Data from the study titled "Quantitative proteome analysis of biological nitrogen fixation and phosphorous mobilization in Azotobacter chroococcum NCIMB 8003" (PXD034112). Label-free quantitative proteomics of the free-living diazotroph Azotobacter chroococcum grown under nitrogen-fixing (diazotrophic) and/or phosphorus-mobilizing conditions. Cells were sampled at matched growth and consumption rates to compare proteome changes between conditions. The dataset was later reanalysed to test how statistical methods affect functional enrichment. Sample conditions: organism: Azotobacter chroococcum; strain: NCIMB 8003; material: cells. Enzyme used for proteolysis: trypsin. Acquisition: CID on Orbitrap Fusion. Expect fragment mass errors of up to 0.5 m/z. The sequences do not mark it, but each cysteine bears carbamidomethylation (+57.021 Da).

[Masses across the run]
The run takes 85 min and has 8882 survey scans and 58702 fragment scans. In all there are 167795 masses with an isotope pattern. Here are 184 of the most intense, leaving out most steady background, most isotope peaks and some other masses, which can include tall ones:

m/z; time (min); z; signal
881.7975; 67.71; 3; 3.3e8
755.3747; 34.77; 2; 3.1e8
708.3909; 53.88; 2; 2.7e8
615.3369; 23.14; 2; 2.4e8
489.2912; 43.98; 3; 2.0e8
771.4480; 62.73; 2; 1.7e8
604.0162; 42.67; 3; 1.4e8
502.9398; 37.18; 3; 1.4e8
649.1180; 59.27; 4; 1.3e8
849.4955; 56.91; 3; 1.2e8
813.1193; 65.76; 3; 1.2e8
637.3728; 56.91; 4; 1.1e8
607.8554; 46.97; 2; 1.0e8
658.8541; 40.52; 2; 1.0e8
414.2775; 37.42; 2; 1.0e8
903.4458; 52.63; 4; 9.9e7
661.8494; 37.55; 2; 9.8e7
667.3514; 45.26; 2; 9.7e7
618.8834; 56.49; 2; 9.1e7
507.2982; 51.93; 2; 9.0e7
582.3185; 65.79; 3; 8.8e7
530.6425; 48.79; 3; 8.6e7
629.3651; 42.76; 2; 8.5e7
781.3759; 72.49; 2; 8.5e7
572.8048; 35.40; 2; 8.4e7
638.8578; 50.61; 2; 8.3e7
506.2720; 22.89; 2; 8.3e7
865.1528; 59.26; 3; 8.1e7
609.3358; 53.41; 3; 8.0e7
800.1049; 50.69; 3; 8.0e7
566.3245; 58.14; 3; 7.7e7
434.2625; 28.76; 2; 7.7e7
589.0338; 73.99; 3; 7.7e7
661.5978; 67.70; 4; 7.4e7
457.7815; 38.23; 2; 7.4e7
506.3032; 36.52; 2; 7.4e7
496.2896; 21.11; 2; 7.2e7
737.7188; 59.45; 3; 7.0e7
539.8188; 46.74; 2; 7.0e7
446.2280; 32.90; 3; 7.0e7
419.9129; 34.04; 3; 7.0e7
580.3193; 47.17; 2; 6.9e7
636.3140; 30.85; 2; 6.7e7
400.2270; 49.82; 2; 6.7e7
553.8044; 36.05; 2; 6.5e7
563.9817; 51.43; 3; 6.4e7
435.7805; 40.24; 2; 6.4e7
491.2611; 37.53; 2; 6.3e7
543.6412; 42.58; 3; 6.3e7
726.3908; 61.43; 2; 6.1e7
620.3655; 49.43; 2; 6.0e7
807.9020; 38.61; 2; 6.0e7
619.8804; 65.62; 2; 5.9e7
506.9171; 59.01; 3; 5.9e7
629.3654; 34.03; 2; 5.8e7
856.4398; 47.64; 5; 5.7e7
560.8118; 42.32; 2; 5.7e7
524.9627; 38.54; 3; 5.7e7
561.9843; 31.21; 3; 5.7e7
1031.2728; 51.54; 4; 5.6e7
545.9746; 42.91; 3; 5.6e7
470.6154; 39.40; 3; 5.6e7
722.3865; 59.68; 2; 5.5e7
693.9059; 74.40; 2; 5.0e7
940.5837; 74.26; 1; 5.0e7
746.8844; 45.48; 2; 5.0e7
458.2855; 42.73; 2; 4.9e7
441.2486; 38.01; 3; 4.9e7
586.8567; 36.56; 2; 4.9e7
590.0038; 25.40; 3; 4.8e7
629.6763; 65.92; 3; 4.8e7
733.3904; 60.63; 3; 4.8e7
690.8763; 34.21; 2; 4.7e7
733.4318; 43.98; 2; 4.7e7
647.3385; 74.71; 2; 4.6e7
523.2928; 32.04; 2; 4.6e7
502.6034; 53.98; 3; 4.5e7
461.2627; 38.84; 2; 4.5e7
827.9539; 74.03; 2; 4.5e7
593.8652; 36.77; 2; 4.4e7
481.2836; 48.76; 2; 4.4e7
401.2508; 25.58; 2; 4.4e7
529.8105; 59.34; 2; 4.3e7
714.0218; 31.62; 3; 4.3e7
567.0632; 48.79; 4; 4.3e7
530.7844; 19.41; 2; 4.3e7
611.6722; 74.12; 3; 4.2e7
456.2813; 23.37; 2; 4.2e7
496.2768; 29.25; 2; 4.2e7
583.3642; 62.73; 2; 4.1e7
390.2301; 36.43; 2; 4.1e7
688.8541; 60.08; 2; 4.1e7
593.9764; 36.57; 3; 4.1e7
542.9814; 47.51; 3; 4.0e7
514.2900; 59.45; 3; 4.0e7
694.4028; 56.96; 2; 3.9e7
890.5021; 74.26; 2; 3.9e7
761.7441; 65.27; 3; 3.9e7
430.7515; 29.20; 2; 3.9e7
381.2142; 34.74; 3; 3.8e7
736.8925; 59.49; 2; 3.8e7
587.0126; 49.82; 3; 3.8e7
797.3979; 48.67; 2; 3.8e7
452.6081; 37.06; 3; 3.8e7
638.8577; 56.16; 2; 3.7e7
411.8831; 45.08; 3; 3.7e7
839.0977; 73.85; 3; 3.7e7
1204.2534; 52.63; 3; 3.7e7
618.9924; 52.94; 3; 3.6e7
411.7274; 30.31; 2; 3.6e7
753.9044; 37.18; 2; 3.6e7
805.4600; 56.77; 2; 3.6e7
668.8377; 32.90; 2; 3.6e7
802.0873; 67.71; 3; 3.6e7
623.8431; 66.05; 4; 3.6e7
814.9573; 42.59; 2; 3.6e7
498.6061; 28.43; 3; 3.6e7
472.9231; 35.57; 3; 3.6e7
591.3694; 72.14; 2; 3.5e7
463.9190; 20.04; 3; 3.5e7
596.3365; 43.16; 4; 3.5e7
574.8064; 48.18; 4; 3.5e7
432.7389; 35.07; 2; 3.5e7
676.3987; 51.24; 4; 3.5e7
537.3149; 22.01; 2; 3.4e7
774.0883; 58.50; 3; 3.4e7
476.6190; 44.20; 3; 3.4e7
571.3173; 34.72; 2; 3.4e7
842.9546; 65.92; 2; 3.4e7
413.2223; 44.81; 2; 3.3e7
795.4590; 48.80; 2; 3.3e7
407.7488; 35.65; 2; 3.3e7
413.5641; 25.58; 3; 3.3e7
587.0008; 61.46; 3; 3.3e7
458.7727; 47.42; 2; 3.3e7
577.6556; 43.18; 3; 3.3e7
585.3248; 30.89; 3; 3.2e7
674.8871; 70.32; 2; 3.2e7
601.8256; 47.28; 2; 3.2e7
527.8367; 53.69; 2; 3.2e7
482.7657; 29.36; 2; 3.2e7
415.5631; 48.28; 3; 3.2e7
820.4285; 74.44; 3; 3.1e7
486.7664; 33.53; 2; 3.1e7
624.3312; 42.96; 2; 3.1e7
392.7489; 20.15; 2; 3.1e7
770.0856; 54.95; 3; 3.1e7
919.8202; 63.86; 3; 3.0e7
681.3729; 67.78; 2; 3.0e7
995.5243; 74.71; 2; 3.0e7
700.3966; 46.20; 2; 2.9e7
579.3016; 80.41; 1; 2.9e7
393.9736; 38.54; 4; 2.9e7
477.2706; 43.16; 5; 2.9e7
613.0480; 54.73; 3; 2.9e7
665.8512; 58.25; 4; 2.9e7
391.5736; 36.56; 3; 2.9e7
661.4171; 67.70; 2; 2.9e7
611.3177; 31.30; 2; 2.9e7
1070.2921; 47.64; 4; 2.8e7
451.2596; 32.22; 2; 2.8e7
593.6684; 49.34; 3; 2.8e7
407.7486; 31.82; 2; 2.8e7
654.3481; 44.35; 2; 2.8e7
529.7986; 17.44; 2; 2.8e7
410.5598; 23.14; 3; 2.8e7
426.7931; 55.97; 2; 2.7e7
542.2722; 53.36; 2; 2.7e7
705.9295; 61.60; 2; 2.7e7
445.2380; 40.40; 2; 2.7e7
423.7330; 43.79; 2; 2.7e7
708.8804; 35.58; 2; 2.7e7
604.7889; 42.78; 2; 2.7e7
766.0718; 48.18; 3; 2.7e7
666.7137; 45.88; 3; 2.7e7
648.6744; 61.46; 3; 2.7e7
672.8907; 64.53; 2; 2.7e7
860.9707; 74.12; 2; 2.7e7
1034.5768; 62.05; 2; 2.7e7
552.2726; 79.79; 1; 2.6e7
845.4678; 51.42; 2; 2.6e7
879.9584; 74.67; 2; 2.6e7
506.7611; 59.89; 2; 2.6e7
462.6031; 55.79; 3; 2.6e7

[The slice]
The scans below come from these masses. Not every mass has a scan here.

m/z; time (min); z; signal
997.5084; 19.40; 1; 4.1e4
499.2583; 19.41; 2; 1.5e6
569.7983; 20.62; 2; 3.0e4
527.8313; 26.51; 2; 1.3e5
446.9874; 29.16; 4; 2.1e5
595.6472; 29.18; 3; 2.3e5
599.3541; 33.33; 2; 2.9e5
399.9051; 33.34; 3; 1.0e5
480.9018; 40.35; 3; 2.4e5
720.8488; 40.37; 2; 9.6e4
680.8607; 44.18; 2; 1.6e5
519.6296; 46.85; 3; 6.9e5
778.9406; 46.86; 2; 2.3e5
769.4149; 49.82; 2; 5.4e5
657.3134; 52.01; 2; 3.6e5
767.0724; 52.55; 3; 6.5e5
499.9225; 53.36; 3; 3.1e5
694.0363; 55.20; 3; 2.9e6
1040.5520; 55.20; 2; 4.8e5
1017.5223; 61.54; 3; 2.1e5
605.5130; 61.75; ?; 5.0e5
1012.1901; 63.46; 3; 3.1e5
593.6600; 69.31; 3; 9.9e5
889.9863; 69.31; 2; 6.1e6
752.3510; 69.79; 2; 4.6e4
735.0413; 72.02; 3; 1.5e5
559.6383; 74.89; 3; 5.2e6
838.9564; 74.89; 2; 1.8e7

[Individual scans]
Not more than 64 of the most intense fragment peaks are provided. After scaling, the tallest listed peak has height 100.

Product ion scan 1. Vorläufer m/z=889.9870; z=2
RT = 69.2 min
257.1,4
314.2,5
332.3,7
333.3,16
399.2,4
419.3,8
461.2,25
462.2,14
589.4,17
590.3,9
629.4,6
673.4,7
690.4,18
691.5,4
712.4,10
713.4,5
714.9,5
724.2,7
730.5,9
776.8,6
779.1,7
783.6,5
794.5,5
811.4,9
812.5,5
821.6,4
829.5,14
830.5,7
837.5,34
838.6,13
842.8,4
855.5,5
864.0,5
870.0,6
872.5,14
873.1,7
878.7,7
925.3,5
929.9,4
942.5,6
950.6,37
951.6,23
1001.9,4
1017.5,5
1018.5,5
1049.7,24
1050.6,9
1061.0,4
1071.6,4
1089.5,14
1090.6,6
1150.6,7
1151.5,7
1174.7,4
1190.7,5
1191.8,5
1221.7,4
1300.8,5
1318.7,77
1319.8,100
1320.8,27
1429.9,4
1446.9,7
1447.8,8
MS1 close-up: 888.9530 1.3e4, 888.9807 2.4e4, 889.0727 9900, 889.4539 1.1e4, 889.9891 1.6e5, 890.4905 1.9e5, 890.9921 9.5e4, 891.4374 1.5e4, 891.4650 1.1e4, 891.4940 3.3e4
Labelled peaks:
332.3,y4
419.3,y5
589.4,y7
690.4,y8
837.5,y9
950.6,y10
1049.7,y11
1150.6,y12
1221.7,y13
1318.7,y14
1446.9,y15
333.3,b3
461.2,b4
629.4,b6
730.5,b7
829.5,b8
942.5,b9
1089.5,b10
1190.7,b11
1447.8,b14
257.1,y3-H2O
314.2,y4-H2O
673.4,y8-NH3
1300.8,y14-H2O
712.4,b7-H2O
811.4,b8-H2O
1071.6,b10-H2O
590.3,y7 13C
691.5,y8 13C
830.5,b8 13C
838.6,y9 13C
951.6,y10 13C
1050.6,y11 13C
1090.6,b10 13C
1151.5,y12 13C
1191.8,b11 13C
Leading candidate: FGQQPATVLFTGLSGAGK
Confidence: secure
Competing matches: none

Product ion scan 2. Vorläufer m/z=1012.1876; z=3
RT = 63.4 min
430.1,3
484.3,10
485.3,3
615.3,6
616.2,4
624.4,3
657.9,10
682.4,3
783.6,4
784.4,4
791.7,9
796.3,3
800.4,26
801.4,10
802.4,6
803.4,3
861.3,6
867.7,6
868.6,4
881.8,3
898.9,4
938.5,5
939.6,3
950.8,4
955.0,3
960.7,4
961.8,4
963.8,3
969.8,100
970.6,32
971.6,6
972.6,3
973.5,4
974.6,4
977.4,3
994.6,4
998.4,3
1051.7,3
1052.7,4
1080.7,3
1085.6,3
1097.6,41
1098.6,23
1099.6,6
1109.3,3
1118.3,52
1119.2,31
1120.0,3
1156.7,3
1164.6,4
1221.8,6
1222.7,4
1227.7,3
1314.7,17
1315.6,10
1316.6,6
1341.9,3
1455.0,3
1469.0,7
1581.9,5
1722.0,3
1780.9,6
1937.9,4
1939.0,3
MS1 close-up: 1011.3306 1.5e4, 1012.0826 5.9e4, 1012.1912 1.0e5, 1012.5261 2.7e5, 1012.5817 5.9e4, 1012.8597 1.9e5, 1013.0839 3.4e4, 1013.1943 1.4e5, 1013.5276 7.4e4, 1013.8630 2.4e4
Labelled peaks:
430.1,y4
973.5,y9
1314.7,y12
657.9,y12++
1581.9,y15
791.7,y15++
1937.9,y19
969.8,y19++
1118.3,y22++
800.4,b8
998.4,b10
1097.6,b11
801.4,b8 13C
1098.6,b11 13C
1315.6,y12 13C
1939.0,y19 13C
Leading candidate: NAMKQAGVPTVPGSDGPLPEDEETALAIAR
Confidence: uncertain
Competing matches: none

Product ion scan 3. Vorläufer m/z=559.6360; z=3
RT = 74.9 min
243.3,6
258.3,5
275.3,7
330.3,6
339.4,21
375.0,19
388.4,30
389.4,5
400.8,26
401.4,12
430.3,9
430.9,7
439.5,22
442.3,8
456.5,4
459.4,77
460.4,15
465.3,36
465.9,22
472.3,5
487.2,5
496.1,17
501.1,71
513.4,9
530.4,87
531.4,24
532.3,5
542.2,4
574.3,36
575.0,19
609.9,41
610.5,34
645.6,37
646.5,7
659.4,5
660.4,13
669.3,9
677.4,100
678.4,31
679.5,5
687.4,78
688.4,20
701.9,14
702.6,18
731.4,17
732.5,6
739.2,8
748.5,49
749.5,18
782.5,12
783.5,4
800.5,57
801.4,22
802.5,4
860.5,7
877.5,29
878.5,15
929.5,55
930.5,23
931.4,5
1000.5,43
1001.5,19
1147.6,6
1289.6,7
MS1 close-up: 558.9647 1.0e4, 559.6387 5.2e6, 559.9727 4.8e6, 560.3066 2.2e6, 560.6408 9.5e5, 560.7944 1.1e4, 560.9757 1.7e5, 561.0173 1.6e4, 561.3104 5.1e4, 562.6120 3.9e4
Labelled peaks:
275.3,y2
388.4,y3
459.4,y4
530.4,y5
677.4,y6
339.4,y6++
748.5,y7
375.0,y7++
877.5,y8
439.5,y8++
496.1,y9++
739.2,y13++
687.4,b6
800.5,b7
400.8,b7++
929.5,b8
465.3,b8++
1000.5,b9
501.1,b9++
1147.6,b10
609.9,b11++
1289.6,b12
645.6,b12++
701.9,b13++
258.3,y2-NH3
442.3,y4-NH3
513.4,y5-NH3
660.4,y6-NH3
731.4,y7-NH3
860.5,y8-NH3
430.3,y8-H2O++
669.3,b6-H2O
456.5,b8-H2O++
574.3,b5 or b10++
782.5,y14++ or b7-H2O
389.4,y3 13C
460.4,y4 13C
531.4,y5 13C
678.4,y6 13C
688.4,b6 13C
732.5,y7-NH3 13C
749.5,y7 13C
801.4,b7 13C
878.5,y8 13C
930.5,b8 13C
1001.5,b9 13C
Leading candidate: LSDEELIEAFAALQK
Confidence: secure
Competing matches: none

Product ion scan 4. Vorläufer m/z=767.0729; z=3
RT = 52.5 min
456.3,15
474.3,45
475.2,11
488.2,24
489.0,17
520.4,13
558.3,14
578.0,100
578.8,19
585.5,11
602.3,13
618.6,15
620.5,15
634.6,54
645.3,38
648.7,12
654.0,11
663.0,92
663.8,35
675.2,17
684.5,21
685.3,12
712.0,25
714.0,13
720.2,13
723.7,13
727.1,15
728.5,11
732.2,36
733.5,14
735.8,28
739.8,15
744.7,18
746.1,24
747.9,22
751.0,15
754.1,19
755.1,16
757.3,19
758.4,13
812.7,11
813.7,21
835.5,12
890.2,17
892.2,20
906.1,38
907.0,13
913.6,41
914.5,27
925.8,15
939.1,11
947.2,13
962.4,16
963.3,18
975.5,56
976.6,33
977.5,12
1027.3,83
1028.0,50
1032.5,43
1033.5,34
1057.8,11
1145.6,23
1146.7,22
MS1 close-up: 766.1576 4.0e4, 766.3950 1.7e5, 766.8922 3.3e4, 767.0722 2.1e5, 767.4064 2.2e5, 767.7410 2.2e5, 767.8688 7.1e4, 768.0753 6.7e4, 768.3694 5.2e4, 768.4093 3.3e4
Labelled peaks:
474.3,y4
602.3,y5
975.5,y8
1032.5,y9
1145.6,y10
906.1,y16++
1027.3,y18++
520.4,b9++
578.0,b10++
634.6,b11++
663.0,b12++
913.6,b16++
962.4,y17++ or b17++
475.2,y4 13C
976.6,y8 13C
1033.5,y9 13C
Leading candidate: FVELADRHADLGPLYQPTEK
Confidence: secure
Competing matches: none

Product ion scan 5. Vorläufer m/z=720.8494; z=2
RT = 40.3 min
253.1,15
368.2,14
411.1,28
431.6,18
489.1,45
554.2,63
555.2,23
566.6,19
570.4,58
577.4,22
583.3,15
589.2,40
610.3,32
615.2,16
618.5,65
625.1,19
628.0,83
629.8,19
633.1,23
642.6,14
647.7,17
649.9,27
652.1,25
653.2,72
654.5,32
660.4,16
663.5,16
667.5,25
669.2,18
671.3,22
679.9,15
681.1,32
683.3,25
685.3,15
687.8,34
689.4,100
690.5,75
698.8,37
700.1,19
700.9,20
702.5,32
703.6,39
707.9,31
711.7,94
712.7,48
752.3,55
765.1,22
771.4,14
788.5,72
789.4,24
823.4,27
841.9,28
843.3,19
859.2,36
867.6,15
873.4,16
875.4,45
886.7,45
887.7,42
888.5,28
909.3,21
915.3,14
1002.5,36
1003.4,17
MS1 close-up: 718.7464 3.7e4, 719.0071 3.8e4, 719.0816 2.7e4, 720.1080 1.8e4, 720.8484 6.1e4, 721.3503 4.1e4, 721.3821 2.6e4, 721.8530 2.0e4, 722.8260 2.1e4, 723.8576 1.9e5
Labelled peaks:
489.1,y4
618.5,y5
689.4,y6
788.5,y7
1002.5,y9
570.4,y10++
628.0,y11++
685.3,y12++
554.2,b5
653.2,b6
752.3,b7
823.4,b8
771.4,y7-NH3
411.1,a4
711.7,parent-H2O++
555.2,b5 13C
789.4,y7 13C
1003.4,y9 13C
Leading candidate: ADDHDVVAELNSR
Confidence: secure
Competing matches: none

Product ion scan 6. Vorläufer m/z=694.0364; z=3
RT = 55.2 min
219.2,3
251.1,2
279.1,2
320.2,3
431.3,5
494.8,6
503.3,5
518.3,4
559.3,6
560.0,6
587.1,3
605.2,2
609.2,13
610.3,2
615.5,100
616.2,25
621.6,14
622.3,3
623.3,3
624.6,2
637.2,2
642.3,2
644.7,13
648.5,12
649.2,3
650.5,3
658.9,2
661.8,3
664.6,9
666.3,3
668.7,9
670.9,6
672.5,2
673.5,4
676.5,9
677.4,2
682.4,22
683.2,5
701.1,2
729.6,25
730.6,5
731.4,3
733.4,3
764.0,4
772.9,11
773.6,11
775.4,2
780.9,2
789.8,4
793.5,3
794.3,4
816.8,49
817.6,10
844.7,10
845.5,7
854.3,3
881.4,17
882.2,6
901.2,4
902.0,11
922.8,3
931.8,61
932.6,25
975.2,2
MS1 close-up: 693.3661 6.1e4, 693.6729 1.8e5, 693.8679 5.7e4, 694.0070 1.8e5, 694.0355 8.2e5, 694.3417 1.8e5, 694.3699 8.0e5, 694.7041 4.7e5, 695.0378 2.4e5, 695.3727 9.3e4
Labelled peaks:
503.3,y5
616.2,y6
559.3,y10++
609.2,y11++
644.7,y12++
729.6,y14++
772.9,y15++
816.8,y16++
881.4,y17++
931.8,y18++
621.6,y18+++
219.2,b2
320.2,b3
793.5,b8
615.5,y18-H2O+++
518.3,b5-H2O
775.4,b8-H2O
Leading candidate: AFTESSGIAVETRDISLAGR
Confidence: secure
Competing matches: none

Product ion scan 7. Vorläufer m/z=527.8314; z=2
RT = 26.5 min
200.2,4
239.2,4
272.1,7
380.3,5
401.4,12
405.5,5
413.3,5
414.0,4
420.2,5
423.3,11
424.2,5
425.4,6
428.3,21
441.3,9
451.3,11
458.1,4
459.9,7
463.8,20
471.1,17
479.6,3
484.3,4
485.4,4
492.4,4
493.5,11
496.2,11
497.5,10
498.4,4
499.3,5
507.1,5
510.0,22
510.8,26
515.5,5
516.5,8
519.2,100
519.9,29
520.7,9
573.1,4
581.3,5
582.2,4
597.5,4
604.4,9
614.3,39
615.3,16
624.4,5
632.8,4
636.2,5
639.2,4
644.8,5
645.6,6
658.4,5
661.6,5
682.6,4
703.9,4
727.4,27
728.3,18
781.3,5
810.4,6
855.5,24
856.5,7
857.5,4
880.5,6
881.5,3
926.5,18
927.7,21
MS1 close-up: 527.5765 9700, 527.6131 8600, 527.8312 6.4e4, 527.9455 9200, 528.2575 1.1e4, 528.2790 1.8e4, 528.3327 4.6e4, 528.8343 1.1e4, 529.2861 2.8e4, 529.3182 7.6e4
Labelled peaks:
451.3,y3
614.3,y4
727.4,y5
855.5,y6
428.3,y6++
926.5,y7
463.8,y7++
200.2,b2
441.3,b4
604.4,b5
880.5,b7
423.3,b4-H2O
413.3,a4
519.2,parent-H2O++
615.3,y4 13C
856.5,y6 13C
881.5,b7 13C
Leading candidate: KAKLYYLR
Confidence: secure
Competing matches: none

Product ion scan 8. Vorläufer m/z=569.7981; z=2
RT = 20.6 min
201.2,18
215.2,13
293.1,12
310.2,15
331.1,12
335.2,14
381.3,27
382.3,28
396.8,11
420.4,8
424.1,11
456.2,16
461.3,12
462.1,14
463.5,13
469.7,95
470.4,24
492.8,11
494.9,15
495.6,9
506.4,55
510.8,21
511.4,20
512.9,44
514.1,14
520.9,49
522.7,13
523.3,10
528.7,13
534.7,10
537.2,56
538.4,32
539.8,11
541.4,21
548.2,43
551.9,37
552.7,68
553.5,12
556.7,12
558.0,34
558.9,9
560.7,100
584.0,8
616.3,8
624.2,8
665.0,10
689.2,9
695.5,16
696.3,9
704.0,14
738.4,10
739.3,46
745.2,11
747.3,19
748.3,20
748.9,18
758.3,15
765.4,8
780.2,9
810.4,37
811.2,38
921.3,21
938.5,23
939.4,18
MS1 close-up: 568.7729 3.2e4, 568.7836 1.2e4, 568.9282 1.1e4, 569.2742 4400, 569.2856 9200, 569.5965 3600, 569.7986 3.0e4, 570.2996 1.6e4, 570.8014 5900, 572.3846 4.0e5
Labelled peaks:
381.3,y3
695.5,y6
810.4,y7
938.5,y8
469.7,y8++
201.2,b2
758.3,b7
560.7,parent-H2O++
696.3,y6 13C
Leading candidate: VTKDQADFSK
Confidence: uncertain
Competing matches: none

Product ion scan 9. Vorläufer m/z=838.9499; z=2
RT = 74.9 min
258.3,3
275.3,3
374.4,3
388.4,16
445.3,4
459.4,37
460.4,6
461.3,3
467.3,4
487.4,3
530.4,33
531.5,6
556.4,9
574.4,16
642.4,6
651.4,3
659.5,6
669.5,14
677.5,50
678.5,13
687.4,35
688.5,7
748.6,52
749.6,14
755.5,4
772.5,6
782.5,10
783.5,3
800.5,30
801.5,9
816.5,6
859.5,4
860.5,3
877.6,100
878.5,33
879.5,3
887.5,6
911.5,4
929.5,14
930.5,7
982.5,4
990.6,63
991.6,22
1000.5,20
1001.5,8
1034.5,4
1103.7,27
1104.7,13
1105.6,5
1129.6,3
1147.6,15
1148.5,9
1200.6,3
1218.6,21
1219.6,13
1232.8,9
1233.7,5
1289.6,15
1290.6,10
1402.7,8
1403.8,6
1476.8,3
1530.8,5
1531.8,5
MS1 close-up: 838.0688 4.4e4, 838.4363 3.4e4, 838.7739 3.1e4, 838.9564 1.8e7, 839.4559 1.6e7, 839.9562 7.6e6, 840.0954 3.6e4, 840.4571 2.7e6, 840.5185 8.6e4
The same neutral mass as scan 3, at another charge and at about the same time. The peaks in common include that scan's b12, y2, y3, y4, y5, y6, y7 and y8.
Labelled peaks:
275.3,y2
388.4,y3
459.4,y4
530.4,y5
677.5,y6
748.6,y7
877.6,y8
990.6,y9
1103.7,y10
1232.8,y11
1476.8,y13
445.3,b4
574.4,b5
687.4,b6
800.5,b7
929.5,b8
1000.5,b9
1147.6,b10
1218.6,b11
1289.6,b12
1402.7,b13
1530.8,b14
258.3,y2-NH3
859.5,y8-H2O
556.4,b5-H2O
669.5,b6-H2O
911.5,b8-H2O
982.5,b9-H2O
1129.6,b10-H2O
1200.6,b11-H2O
772.5,a7
782.5,b7-H2O or y14++
460.4,y4 13C
531.5,y5 13C
678.5,y6 13C
688.5,b6 13C
749.6,y7 13C
801.5,b7 13C
878.5,y8 13C
930.5,b8 13C
991.6,y9 13C
1001.5,b9 13C
1104.7,y10 13C
1148.5,b10 13C
1219.6,b11 13C
1233.7,y11 13C
1290.6,b12 13C
1403.8,b13 13C
1531.8,b14 13C
Leading candidate: LSDEELIEAFAALQK
Confidence: secure
Competing matches: none

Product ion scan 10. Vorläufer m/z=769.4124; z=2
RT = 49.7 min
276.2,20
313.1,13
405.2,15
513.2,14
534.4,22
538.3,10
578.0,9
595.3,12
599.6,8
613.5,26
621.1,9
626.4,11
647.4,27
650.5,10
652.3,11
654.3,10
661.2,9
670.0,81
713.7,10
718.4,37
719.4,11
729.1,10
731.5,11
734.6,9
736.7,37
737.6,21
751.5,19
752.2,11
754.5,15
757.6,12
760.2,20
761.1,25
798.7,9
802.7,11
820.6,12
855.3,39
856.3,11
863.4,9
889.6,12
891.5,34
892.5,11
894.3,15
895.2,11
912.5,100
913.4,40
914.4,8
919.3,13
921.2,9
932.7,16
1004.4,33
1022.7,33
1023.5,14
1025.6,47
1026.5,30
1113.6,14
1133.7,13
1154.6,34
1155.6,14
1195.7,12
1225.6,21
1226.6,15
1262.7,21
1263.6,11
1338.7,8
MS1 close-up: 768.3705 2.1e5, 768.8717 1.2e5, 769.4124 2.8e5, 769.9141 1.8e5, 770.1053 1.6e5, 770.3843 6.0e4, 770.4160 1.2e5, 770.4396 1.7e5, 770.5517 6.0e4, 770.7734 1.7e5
Labelled peaks:
276.2,y2
405.2,y3
534.4,y4
647.4,y5
718.4,y6
855.3,y7
912.5,y8
1025.6,y9
1154.6,y10
578.0,y10++
1225.6,y11
613.5,y11++
1338.7,y12
670.0,y12++
313.1,b3
513.2,b5
626.4,b6
891.5,b9
1133.7,b11
1262.7,b12
719.4,y6 13C
856.3,y7 13C
892.5,b9 13C
913.4,y8 13C
1026.5,y9 13C
1155.6,y10 13C
1226.6,y11 13C
1263.6,b12 13C
Leading candidate: AQLAELGHALEETR
Confidence: secure
Competing matches: none

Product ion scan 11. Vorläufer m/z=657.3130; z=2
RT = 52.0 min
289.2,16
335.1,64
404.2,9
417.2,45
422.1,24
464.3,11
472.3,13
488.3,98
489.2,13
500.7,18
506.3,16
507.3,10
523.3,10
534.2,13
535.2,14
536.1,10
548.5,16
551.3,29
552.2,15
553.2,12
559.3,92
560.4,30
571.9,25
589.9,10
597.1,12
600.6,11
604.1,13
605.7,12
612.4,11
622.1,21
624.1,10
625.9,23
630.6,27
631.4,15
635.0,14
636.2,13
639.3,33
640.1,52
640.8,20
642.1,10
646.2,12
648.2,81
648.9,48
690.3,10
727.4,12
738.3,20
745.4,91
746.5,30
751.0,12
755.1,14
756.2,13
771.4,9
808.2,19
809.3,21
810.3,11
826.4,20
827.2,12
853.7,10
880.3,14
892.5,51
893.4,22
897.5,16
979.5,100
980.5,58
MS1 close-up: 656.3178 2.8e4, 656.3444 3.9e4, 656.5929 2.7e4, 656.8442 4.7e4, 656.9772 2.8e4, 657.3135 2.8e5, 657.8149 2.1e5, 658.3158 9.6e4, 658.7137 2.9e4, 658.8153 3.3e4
Labelled peaks:
289.2,y2
417.2,y3
488.3,y4
559.3,y5
745.4,y6
892.5,y7
979.5,y8
571.9,y9++
335.1,b3
422.1,b4
826.4,b7
897.5,b8
404.2,b4-H2O
551.3,b5-H2O
738.3,b6-NH3
809.3,b7-NH3
648.2,parent-H2O++
489.2,y4 13C
560.4,y5 13C
746.5,y6 13C
810.3,b7-NH3 13C
827.2,b7 13C
893.4,y7 13C
980.5,y8 13C
Leading candidate: NGYSFWAAQNR
Confidence: secure
Competing matches: none

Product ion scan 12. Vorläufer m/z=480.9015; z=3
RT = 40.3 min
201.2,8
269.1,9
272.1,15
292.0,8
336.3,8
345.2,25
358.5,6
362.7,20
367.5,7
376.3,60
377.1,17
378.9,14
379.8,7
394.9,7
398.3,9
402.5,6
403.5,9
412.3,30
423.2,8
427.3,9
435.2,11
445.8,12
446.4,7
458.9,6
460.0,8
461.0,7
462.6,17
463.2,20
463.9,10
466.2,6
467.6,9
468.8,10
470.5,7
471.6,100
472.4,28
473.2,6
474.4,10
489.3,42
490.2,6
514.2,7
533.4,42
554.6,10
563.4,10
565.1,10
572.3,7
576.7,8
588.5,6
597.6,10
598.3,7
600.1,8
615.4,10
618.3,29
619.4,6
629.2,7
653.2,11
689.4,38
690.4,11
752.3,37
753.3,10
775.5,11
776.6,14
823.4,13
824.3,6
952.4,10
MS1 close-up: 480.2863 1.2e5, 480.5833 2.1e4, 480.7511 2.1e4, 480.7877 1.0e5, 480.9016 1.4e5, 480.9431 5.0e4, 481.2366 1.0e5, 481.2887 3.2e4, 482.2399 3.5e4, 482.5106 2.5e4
Same neutral mass as scan 5, at another charge and at about the same time. The peaks in common include that scan's b6, b7, b8, y4, y5 and y6.
Labelled peaks:
376.3,y3
489.3,y4
618.3,y5
689.4,y6
345.2,y6++
394.9,y7++
653.2,b6
752.3,b7
823.4,b8
412.3,b8++
952.4,b9
533.4,b10++
377.1,y3 13C
490.2,y4 13C
619.4,y5 13C
690.4,y6 13C
753.3,b7 13C
824.3,b8 13C
Leading candidate: ADDHDVVAELNSR
Confidence: secure
Competing matches: none

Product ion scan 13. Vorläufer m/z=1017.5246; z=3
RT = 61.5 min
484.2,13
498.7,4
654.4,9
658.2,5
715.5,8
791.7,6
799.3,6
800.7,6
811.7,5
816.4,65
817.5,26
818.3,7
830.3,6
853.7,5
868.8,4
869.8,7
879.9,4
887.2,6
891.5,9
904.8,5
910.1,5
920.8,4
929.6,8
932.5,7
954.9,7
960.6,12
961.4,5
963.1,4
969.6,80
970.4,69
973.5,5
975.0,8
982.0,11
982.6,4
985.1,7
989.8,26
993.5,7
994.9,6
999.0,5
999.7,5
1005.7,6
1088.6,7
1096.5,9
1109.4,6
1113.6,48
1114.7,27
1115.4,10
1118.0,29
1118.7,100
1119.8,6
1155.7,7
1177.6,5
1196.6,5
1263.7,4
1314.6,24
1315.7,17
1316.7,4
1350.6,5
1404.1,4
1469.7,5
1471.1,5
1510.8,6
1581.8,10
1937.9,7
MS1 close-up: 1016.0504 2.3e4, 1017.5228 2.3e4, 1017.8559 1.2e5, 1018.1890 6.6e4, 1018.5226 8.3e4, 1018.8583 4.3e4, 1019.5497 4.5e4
Labelled peaks:
715.5,y7
1088.6,y10
1314.6,y12
1581.8,y15
1937.9,y19
969.6,y19++
1118.0,y22++
1196.6,y24++
816.4,b8
1113.6,b11
1469.7,b15
982.0,b20++
960.6,y19-H2O++
1096.5,b11-NH3
817.5,b8 13C
1114.7,b11 13C
1315.7,y12 13C
Leading candidate: NAM(ox)KQAGVPTVPGSDGPLPEDEETALAIAR
Confidence: probable
Competing matches: none

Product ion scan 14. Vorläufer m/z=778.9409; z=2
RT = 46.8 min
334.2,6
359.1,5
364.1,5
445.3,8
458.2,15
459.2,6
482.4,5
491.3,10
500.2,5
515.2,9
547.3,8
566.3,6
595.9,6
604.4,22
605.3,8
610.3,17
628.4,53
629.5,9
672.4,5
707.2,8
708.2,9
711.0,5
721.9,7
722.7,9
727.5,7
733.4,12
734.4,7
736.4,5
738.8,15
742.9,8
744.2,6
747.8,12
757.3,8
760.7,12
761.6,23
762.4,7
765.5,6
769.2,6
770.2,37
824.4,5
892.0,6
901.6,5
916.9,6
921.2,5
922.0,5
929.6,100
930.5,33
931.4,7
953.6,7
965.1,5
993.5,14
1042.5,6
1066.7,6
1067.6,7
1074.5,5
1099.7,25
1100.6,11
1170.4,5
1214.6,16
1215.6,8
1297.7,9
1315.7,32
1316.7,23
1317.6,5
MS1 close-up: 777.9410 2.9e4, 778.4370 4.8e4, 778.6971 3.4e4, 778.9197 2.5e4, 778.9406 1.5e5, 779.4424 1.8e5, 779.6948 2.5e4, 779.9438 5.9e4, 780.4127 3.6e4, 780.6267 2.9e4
Labelled peaks:
491.3,y5
604.4,y6
733.4,y7
929.6,y9
1042.5,y10
1099.7,y11
1214.6,y12
1315.7,y13
722.7,y14++
458.2,b4
628.4,b6
824.4,b8
953.6,b9
1066.7,b10
1297.7,y13-H2O
610.3,b6-H2O
770.2,parent-H2O++
459.2,b4 13C
605.3,y6 13C
629.5,b6 13C
734.4,y7 13C
930.5,y9 13C
1100.6,y11 13C
1215.6,y12 13C
1316.7,y13 13C
Leading candidate: LKTDGLPVEIGGTEK
Confidence: secure
Competing matches: none

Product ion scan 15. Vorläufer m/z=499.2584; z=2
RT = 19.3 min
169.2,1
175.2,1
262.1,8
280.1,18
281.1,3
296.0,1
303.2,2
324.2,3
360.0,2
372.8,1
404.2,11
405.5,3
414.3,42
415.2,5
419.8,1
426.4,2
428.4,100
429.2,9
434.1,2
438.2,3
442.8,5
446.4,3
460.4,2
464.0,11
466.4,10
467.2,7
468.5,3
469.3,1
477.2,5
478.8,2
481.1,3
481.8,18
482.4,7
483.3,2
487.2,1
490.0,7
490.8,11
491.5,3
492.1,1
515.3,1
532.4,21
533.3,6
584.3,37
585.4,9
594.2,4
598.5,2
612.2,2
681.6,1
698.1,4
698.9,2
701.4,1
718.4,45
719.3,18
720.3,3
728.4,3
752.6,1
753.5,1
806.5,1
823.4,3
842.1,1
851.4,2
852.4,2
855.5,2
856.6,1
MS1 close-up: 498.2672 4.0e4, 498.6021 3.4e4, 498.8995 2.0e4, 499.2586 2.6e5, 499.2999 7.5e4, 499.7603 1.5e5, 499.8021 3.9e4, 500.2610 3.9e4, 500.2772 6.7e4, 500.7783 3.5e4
Labelled peaks:
404.2,y3
532.4,y4
718.4,y5
855.5,y6
428.4,y6++
464.0,y7++
280.1,b3
466.4,b4
594.2,b5
823.4,b7
262.1,b3-H2O
438.2,a4
533.3,y4 13C
719.3,y5 13C
856.6,y6 13C
Leading candidate: AAHWQTQR
Confidence: secure
Competing matches: none

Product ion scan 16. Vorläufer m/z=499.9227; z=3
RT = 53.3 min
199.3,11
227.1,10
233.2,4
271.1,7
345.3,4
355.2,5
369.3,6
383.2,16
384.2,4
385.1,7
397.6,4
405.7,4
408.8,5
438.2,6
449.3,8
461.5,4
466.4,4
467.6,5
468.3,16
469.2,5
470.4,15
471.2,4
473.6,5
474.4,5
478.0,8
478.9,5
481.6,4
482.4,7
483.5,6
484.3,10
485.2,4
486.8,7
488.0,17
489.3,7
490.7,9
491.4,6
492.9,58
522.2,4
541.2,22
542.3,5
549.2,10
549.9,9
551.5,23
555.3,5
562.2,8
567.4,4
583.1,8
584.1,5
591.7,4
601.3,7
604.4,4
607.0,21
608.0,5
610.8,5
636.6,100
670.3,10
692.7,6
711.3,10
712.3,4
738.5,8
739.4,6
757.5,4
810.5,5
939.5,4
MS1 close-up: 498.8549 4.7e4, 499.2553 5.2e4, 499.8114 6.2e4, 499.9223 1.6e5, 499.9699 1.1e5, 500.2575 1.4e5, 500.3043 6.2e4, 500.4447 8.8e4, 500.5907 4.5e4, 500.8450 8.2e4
Labelled peaks:
227.1,y2
355.2,y3
541.2,y4
670.3,y5
449.3,y7++
492.9,y8++
549.2,y9++
607.0,y10++
601.3,b6
636.6,b11++
383.2,b4-H2O
711.3,b7-H2O
470.4,b9-H2O++
384.2,b4-H2O 13C
542.3,y4 13C
712.3,b7-H2O 13C
Leading candidate: EGVDLSKVEWQAH
Confidence: secure
Competing matches: none

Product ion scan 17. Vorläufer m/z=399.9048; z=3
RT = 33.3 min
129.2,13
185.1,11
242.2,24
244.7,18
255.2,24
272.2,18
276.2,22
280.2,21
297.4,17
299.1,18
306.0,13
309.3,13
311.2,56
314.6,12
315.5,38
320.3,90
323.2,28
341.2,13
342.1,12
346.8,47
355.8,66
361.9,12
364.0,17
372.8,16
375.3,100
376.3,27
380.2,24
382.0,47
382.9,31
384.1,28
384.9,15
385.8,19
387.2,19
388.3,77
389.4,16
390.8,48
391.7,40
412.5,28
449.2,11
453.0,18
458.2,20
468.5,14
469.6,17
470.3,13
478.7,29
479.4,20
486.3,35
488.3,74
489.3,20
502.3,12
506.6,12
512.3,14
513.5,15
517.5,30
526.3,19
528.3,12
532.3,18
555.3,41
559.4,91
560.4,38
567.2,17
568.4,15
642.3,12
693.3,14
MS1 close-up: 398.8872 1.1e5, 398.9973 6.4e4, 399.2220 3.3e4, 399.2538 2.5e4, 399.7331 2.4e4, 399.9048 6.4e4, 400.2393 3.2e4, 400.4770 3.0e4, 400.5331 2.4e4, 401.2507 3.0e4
Labelled peaks:
276.2,y2
375.3,y3
488.3,y4
559.4,y5
280.2,y5++
372.8,y7++
478.7,y9++
242.2,b2
320.3,b6++
355.8,b7++
412.5,b8++
129.2,y1-H2O
311.2,a3
526.3,b10++ or y10-H2O++
376.3,y3 13C
489.3,y4 13C
560.4,y5 13C
Leading candidate: KIPDGQALVEK
Confidence: secure
Competing matches: none

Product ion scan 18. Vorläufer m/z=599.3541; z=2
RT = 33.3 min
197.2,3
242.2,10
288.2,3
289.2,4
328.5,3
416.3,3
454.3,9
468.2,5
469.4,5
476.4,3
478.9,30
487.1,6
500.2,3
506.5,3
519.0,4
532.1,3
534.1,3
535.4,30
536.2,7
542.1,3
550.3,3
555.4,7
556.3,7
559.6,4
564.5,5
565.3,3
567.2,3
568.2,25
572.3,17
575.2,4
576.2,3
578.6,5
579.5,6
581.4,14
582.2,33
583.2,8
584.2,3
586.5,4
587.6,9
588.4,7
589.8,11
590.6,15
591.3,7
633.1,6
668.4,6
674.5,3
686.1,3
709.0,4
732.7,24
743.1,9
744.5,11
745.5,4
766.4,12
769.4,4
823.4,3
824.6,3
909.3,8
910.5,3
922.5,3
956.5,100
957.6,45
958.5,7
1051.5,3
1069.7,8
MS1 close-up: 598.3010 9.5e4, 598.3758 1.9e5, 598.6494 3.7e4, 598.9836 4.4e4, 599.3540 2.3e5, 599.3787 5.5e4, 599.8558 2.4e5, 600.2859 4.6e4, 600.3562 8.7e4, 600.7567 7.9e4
Labelled peaks:
744.5,y7
956.5,y9
478.9,y9++
1069.7,y10
535.4,y10++
242.2,b2
454.3,b4
823.4,b8
922.5,b9
590.6,parent-H2O++
745.5,y7 13C
957.6,y9 13C
Leading candidate: KIPDGQALVEK
Confidence: secure
Competing matches: none

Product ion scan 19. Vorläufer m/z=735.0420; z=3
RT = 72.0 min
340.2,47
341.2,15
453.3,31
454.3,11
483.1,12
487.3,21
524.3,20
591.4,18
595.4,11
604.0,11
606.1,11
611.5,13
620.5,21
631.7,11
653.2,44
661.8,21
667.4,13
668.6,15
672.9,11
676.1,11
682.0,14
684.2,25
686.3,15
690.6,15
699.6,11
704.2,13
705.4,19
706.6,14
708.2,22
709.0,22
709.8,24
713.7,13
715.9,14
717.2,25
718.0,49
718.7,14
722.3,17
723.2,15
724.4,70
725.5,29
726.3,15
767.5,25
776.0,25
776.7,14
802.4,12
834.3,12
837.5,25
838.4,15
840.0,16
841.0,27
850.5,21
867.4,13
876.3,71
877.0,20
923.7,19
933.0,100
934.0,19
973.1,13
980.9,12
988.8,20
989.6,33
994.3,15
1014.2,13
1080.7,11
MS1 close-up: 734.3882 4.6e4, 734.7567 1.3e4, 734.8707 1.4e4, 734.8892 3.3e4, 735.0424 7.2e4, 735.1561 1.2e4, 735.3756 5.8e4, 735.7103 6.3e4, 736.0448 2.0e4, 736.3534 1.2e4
Labelled peaks:
340.2,y3
453.3,y4
524.3,y5
653.2,y6
724.4,y7
837.5,y8
705.4,b6
776.0,b14++
876.3,b16++
454.3,y4 13C
725.5,y7 13C
838.4,y8 13C
Leading candidate: HQTPQLEASDMQLAEAILAH
Confidence: secure
Competing matches: none

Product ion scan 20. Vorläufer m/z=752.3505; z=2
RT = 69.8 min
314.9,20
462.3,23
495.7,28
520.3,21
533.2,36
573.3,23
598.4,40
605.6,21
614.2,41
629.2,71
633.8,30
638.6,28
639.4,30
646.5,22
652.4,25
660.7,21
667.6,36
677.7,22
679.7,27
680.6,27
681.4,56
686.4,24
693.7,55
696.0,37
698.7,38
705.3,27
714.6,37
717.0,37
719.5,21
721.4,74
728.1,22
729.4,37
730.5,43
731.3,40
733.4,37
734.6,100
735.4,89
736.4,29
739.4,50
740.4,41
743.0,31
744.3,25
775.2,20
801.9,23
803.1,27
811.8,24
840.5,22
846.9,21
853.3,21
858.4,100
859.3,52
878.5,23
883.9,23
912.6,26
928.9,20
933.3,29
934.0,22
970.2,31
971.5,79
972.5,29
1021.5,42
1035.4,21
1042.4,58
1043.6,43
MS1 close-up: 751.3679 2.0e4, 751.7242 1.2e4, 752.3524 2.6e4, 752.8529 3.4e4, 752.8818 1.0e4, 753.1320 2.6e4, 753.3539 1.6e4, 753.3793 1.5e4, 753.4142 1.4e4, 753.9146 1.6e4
Labelled peaks:
614.2,y4
729.4,y5
858.4,y6
971.5,y7
1042.4,y8
652.4,y10++
717.0,y11++
462.3,b4
533.2,b5
646.5,b6
775.2,b7
1035.4,b9-H2O
859.3,y6 13C
972.5,y7 13C
1043.6,y8 13C
Leading candidate: AENFALEDYFER
Confidence: secure
Competing matches: none

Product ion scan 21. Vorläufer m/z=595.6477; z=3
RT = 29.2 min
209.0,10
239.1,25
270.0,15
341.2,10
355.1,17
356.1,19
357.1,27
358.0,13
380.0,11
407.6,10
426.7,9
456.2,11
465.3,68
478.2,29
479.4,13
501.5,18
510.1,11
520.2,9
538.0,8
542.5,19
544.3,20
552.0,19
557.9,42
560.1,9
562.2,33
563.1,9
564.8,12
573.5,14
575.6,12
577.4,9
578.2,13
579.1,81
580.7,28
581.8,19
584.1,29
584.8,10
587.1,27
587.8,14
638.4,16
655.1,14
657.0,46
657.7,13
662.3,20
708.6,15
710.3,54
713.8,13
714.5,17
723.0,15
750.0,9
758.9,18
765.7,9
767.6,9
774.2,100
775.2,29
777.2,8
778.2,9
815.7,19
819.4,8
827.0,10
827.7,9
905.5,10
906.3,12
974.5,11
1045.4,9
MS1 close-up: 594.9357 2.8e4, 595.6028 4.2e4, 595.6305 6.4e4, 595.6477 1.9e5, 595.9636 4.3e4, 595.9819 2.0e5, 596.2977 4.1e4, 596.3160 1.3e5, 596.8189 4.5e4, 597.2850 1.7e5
Labelled peaks:
270.0,y2
341.2,y3
478.2,y4
662.3,y6
905.5,y8
710.3,y13++
774.2,y14++
239.1,b2
638.4,b6
723.0,b13++
827.0,b15++
562.2,b10++ or y15+++
479.4,y4 13C
Leading candidate: THKSAIELNEALHAHN
Confidence: secure
Competing matches: none

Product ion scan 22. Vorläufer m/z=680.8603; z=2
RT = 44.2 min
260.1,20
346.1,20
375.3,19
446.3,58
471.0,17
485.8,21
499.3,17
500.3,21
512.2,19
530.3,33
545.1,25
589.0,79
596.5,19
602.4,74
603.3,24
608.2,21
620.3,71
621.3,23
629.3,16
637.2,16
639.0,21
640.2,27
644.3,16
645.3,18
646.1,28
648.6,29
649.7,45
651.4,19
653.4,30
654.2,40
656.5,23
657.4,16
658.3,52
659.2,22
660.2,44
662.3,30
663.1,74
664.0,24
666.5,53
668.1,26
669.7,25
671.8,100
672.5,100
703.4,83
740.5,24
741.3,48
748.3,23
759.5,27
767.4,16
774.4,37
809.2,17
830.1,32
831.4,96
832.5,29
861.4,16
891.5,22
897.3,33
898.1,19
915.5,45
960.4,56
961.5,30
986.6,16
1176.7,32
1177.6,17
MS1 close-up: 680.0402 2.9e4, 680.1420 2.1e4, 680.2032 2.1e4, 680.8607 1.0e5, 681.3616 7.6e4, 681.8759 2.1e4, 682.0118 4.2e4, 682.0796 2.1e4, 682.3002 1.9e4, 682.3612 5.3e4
Labelled peaks: none
Leading candidate: unidentified

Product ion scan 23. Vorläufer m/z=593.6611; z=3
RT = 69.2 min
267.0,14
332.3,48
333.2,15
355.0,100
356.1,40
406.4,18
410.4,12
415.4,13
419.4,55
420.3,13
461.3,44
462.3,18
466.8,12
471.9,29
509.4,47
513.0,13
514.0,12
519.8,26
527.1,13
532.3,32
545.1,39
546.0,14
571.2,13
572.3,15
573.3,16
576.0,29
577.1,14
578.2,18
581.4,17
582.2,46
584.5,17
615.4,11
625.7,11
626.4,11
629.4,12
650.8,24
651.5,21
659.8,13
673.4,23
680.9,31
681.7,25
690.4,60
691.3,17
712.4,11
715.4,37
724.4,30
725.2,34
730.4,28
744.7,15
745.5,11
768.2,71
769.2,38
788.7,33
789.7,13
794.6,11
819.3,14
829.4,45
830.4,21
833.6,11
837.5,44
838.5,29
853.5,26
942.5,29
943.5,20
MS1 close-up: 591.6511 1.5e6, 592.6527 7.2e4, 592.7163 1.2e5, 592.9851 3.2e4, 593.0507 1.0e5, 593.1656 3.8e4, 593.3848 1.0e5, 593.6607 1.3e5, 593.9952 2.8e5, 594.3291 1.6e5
The same neutral mass as scan 1, at another charge and at about the same time. Recurring here: scan 1's b4, b6, b7, b8, b9, y4, y8 and y9.
Labelled peaks:
332.3,y4
532.3,y6
690.4,y8
837.5,y9
576.0,y12++
461.3,b4
629.4,b6
730.4,b7
829.4,b8
942.5,b9
471.9,b9++
680.9,b13++
788.7,b16++
673.4,y8-NH3
712.4,b7-H2O
615.4,b12-H2O++
419.4,y9++ or y5
724.4,b14++ or y15++
462.3,b4 13C
691.3,y8 13C
830.4,b8 13C
838.5,y9 13C
943.5,b9 13C
Leading candidate: FGQQPATVLFTGLSGAGK
Confidence: secure
Competing matches: none

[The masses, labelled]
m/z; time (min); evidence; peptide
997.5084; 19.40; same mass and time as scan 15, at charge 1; AAHWQTQR
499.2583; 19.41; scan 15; AAHWQTQR
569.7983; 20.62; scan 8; VTKDQADFSK (only a guess)
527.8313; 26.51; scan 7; KAKLYYLR
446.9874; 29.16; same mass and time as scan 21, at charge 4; THKSAIELNEALHAHN
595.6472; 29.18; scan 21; THKSAIELNEALHAHN
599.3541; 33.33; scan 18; KIPDGQALVEK
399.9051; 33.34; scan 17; KIPDGQALVEK
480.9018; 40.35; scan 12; ADDHDVVAELNSR
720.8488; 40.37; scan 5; ADDHDVVAELNSR
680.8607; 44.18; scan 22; unlabelled
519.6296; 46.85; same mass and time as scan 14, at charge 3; LKTDGLPVEIGGTEK
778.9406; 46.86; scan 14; LKTDGLPVEIGGTEK
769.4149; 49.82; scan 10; AQLAELGHALEETR
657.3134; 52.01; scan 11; NGYSFWAAQNR
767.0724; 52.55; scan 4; FVELADRHADLGPLYQPTEK
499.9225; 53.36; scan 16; EGVDLSKVEWQAH
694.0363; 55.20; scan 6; AFTESSGIAVETRDISLAGR
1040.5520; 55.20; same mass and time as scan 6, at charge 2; AFTESSGIAVETRDISLAGR
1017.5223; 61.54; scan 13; NAM(ox)KQAGVPTVPGSDGPLPEDEETALAIAR
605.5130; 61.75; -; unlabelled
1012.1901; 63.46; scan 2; NAMKQAGVPTVPGSDGPLPEDEETALAIAR (uncertain)
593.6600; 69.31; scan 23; FGQQPATVLFTGLSGAGK
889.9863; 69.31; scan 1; FGQQPATVLFTGLSGAGK
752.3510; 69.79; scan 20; AENFALEDYFER
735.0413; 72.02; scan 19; HQTPQLEASDMQLAEAILAH
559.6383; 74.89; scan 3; LSDEELIEAFAALQK
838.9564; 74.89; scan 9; LSDEELIEAFAALQK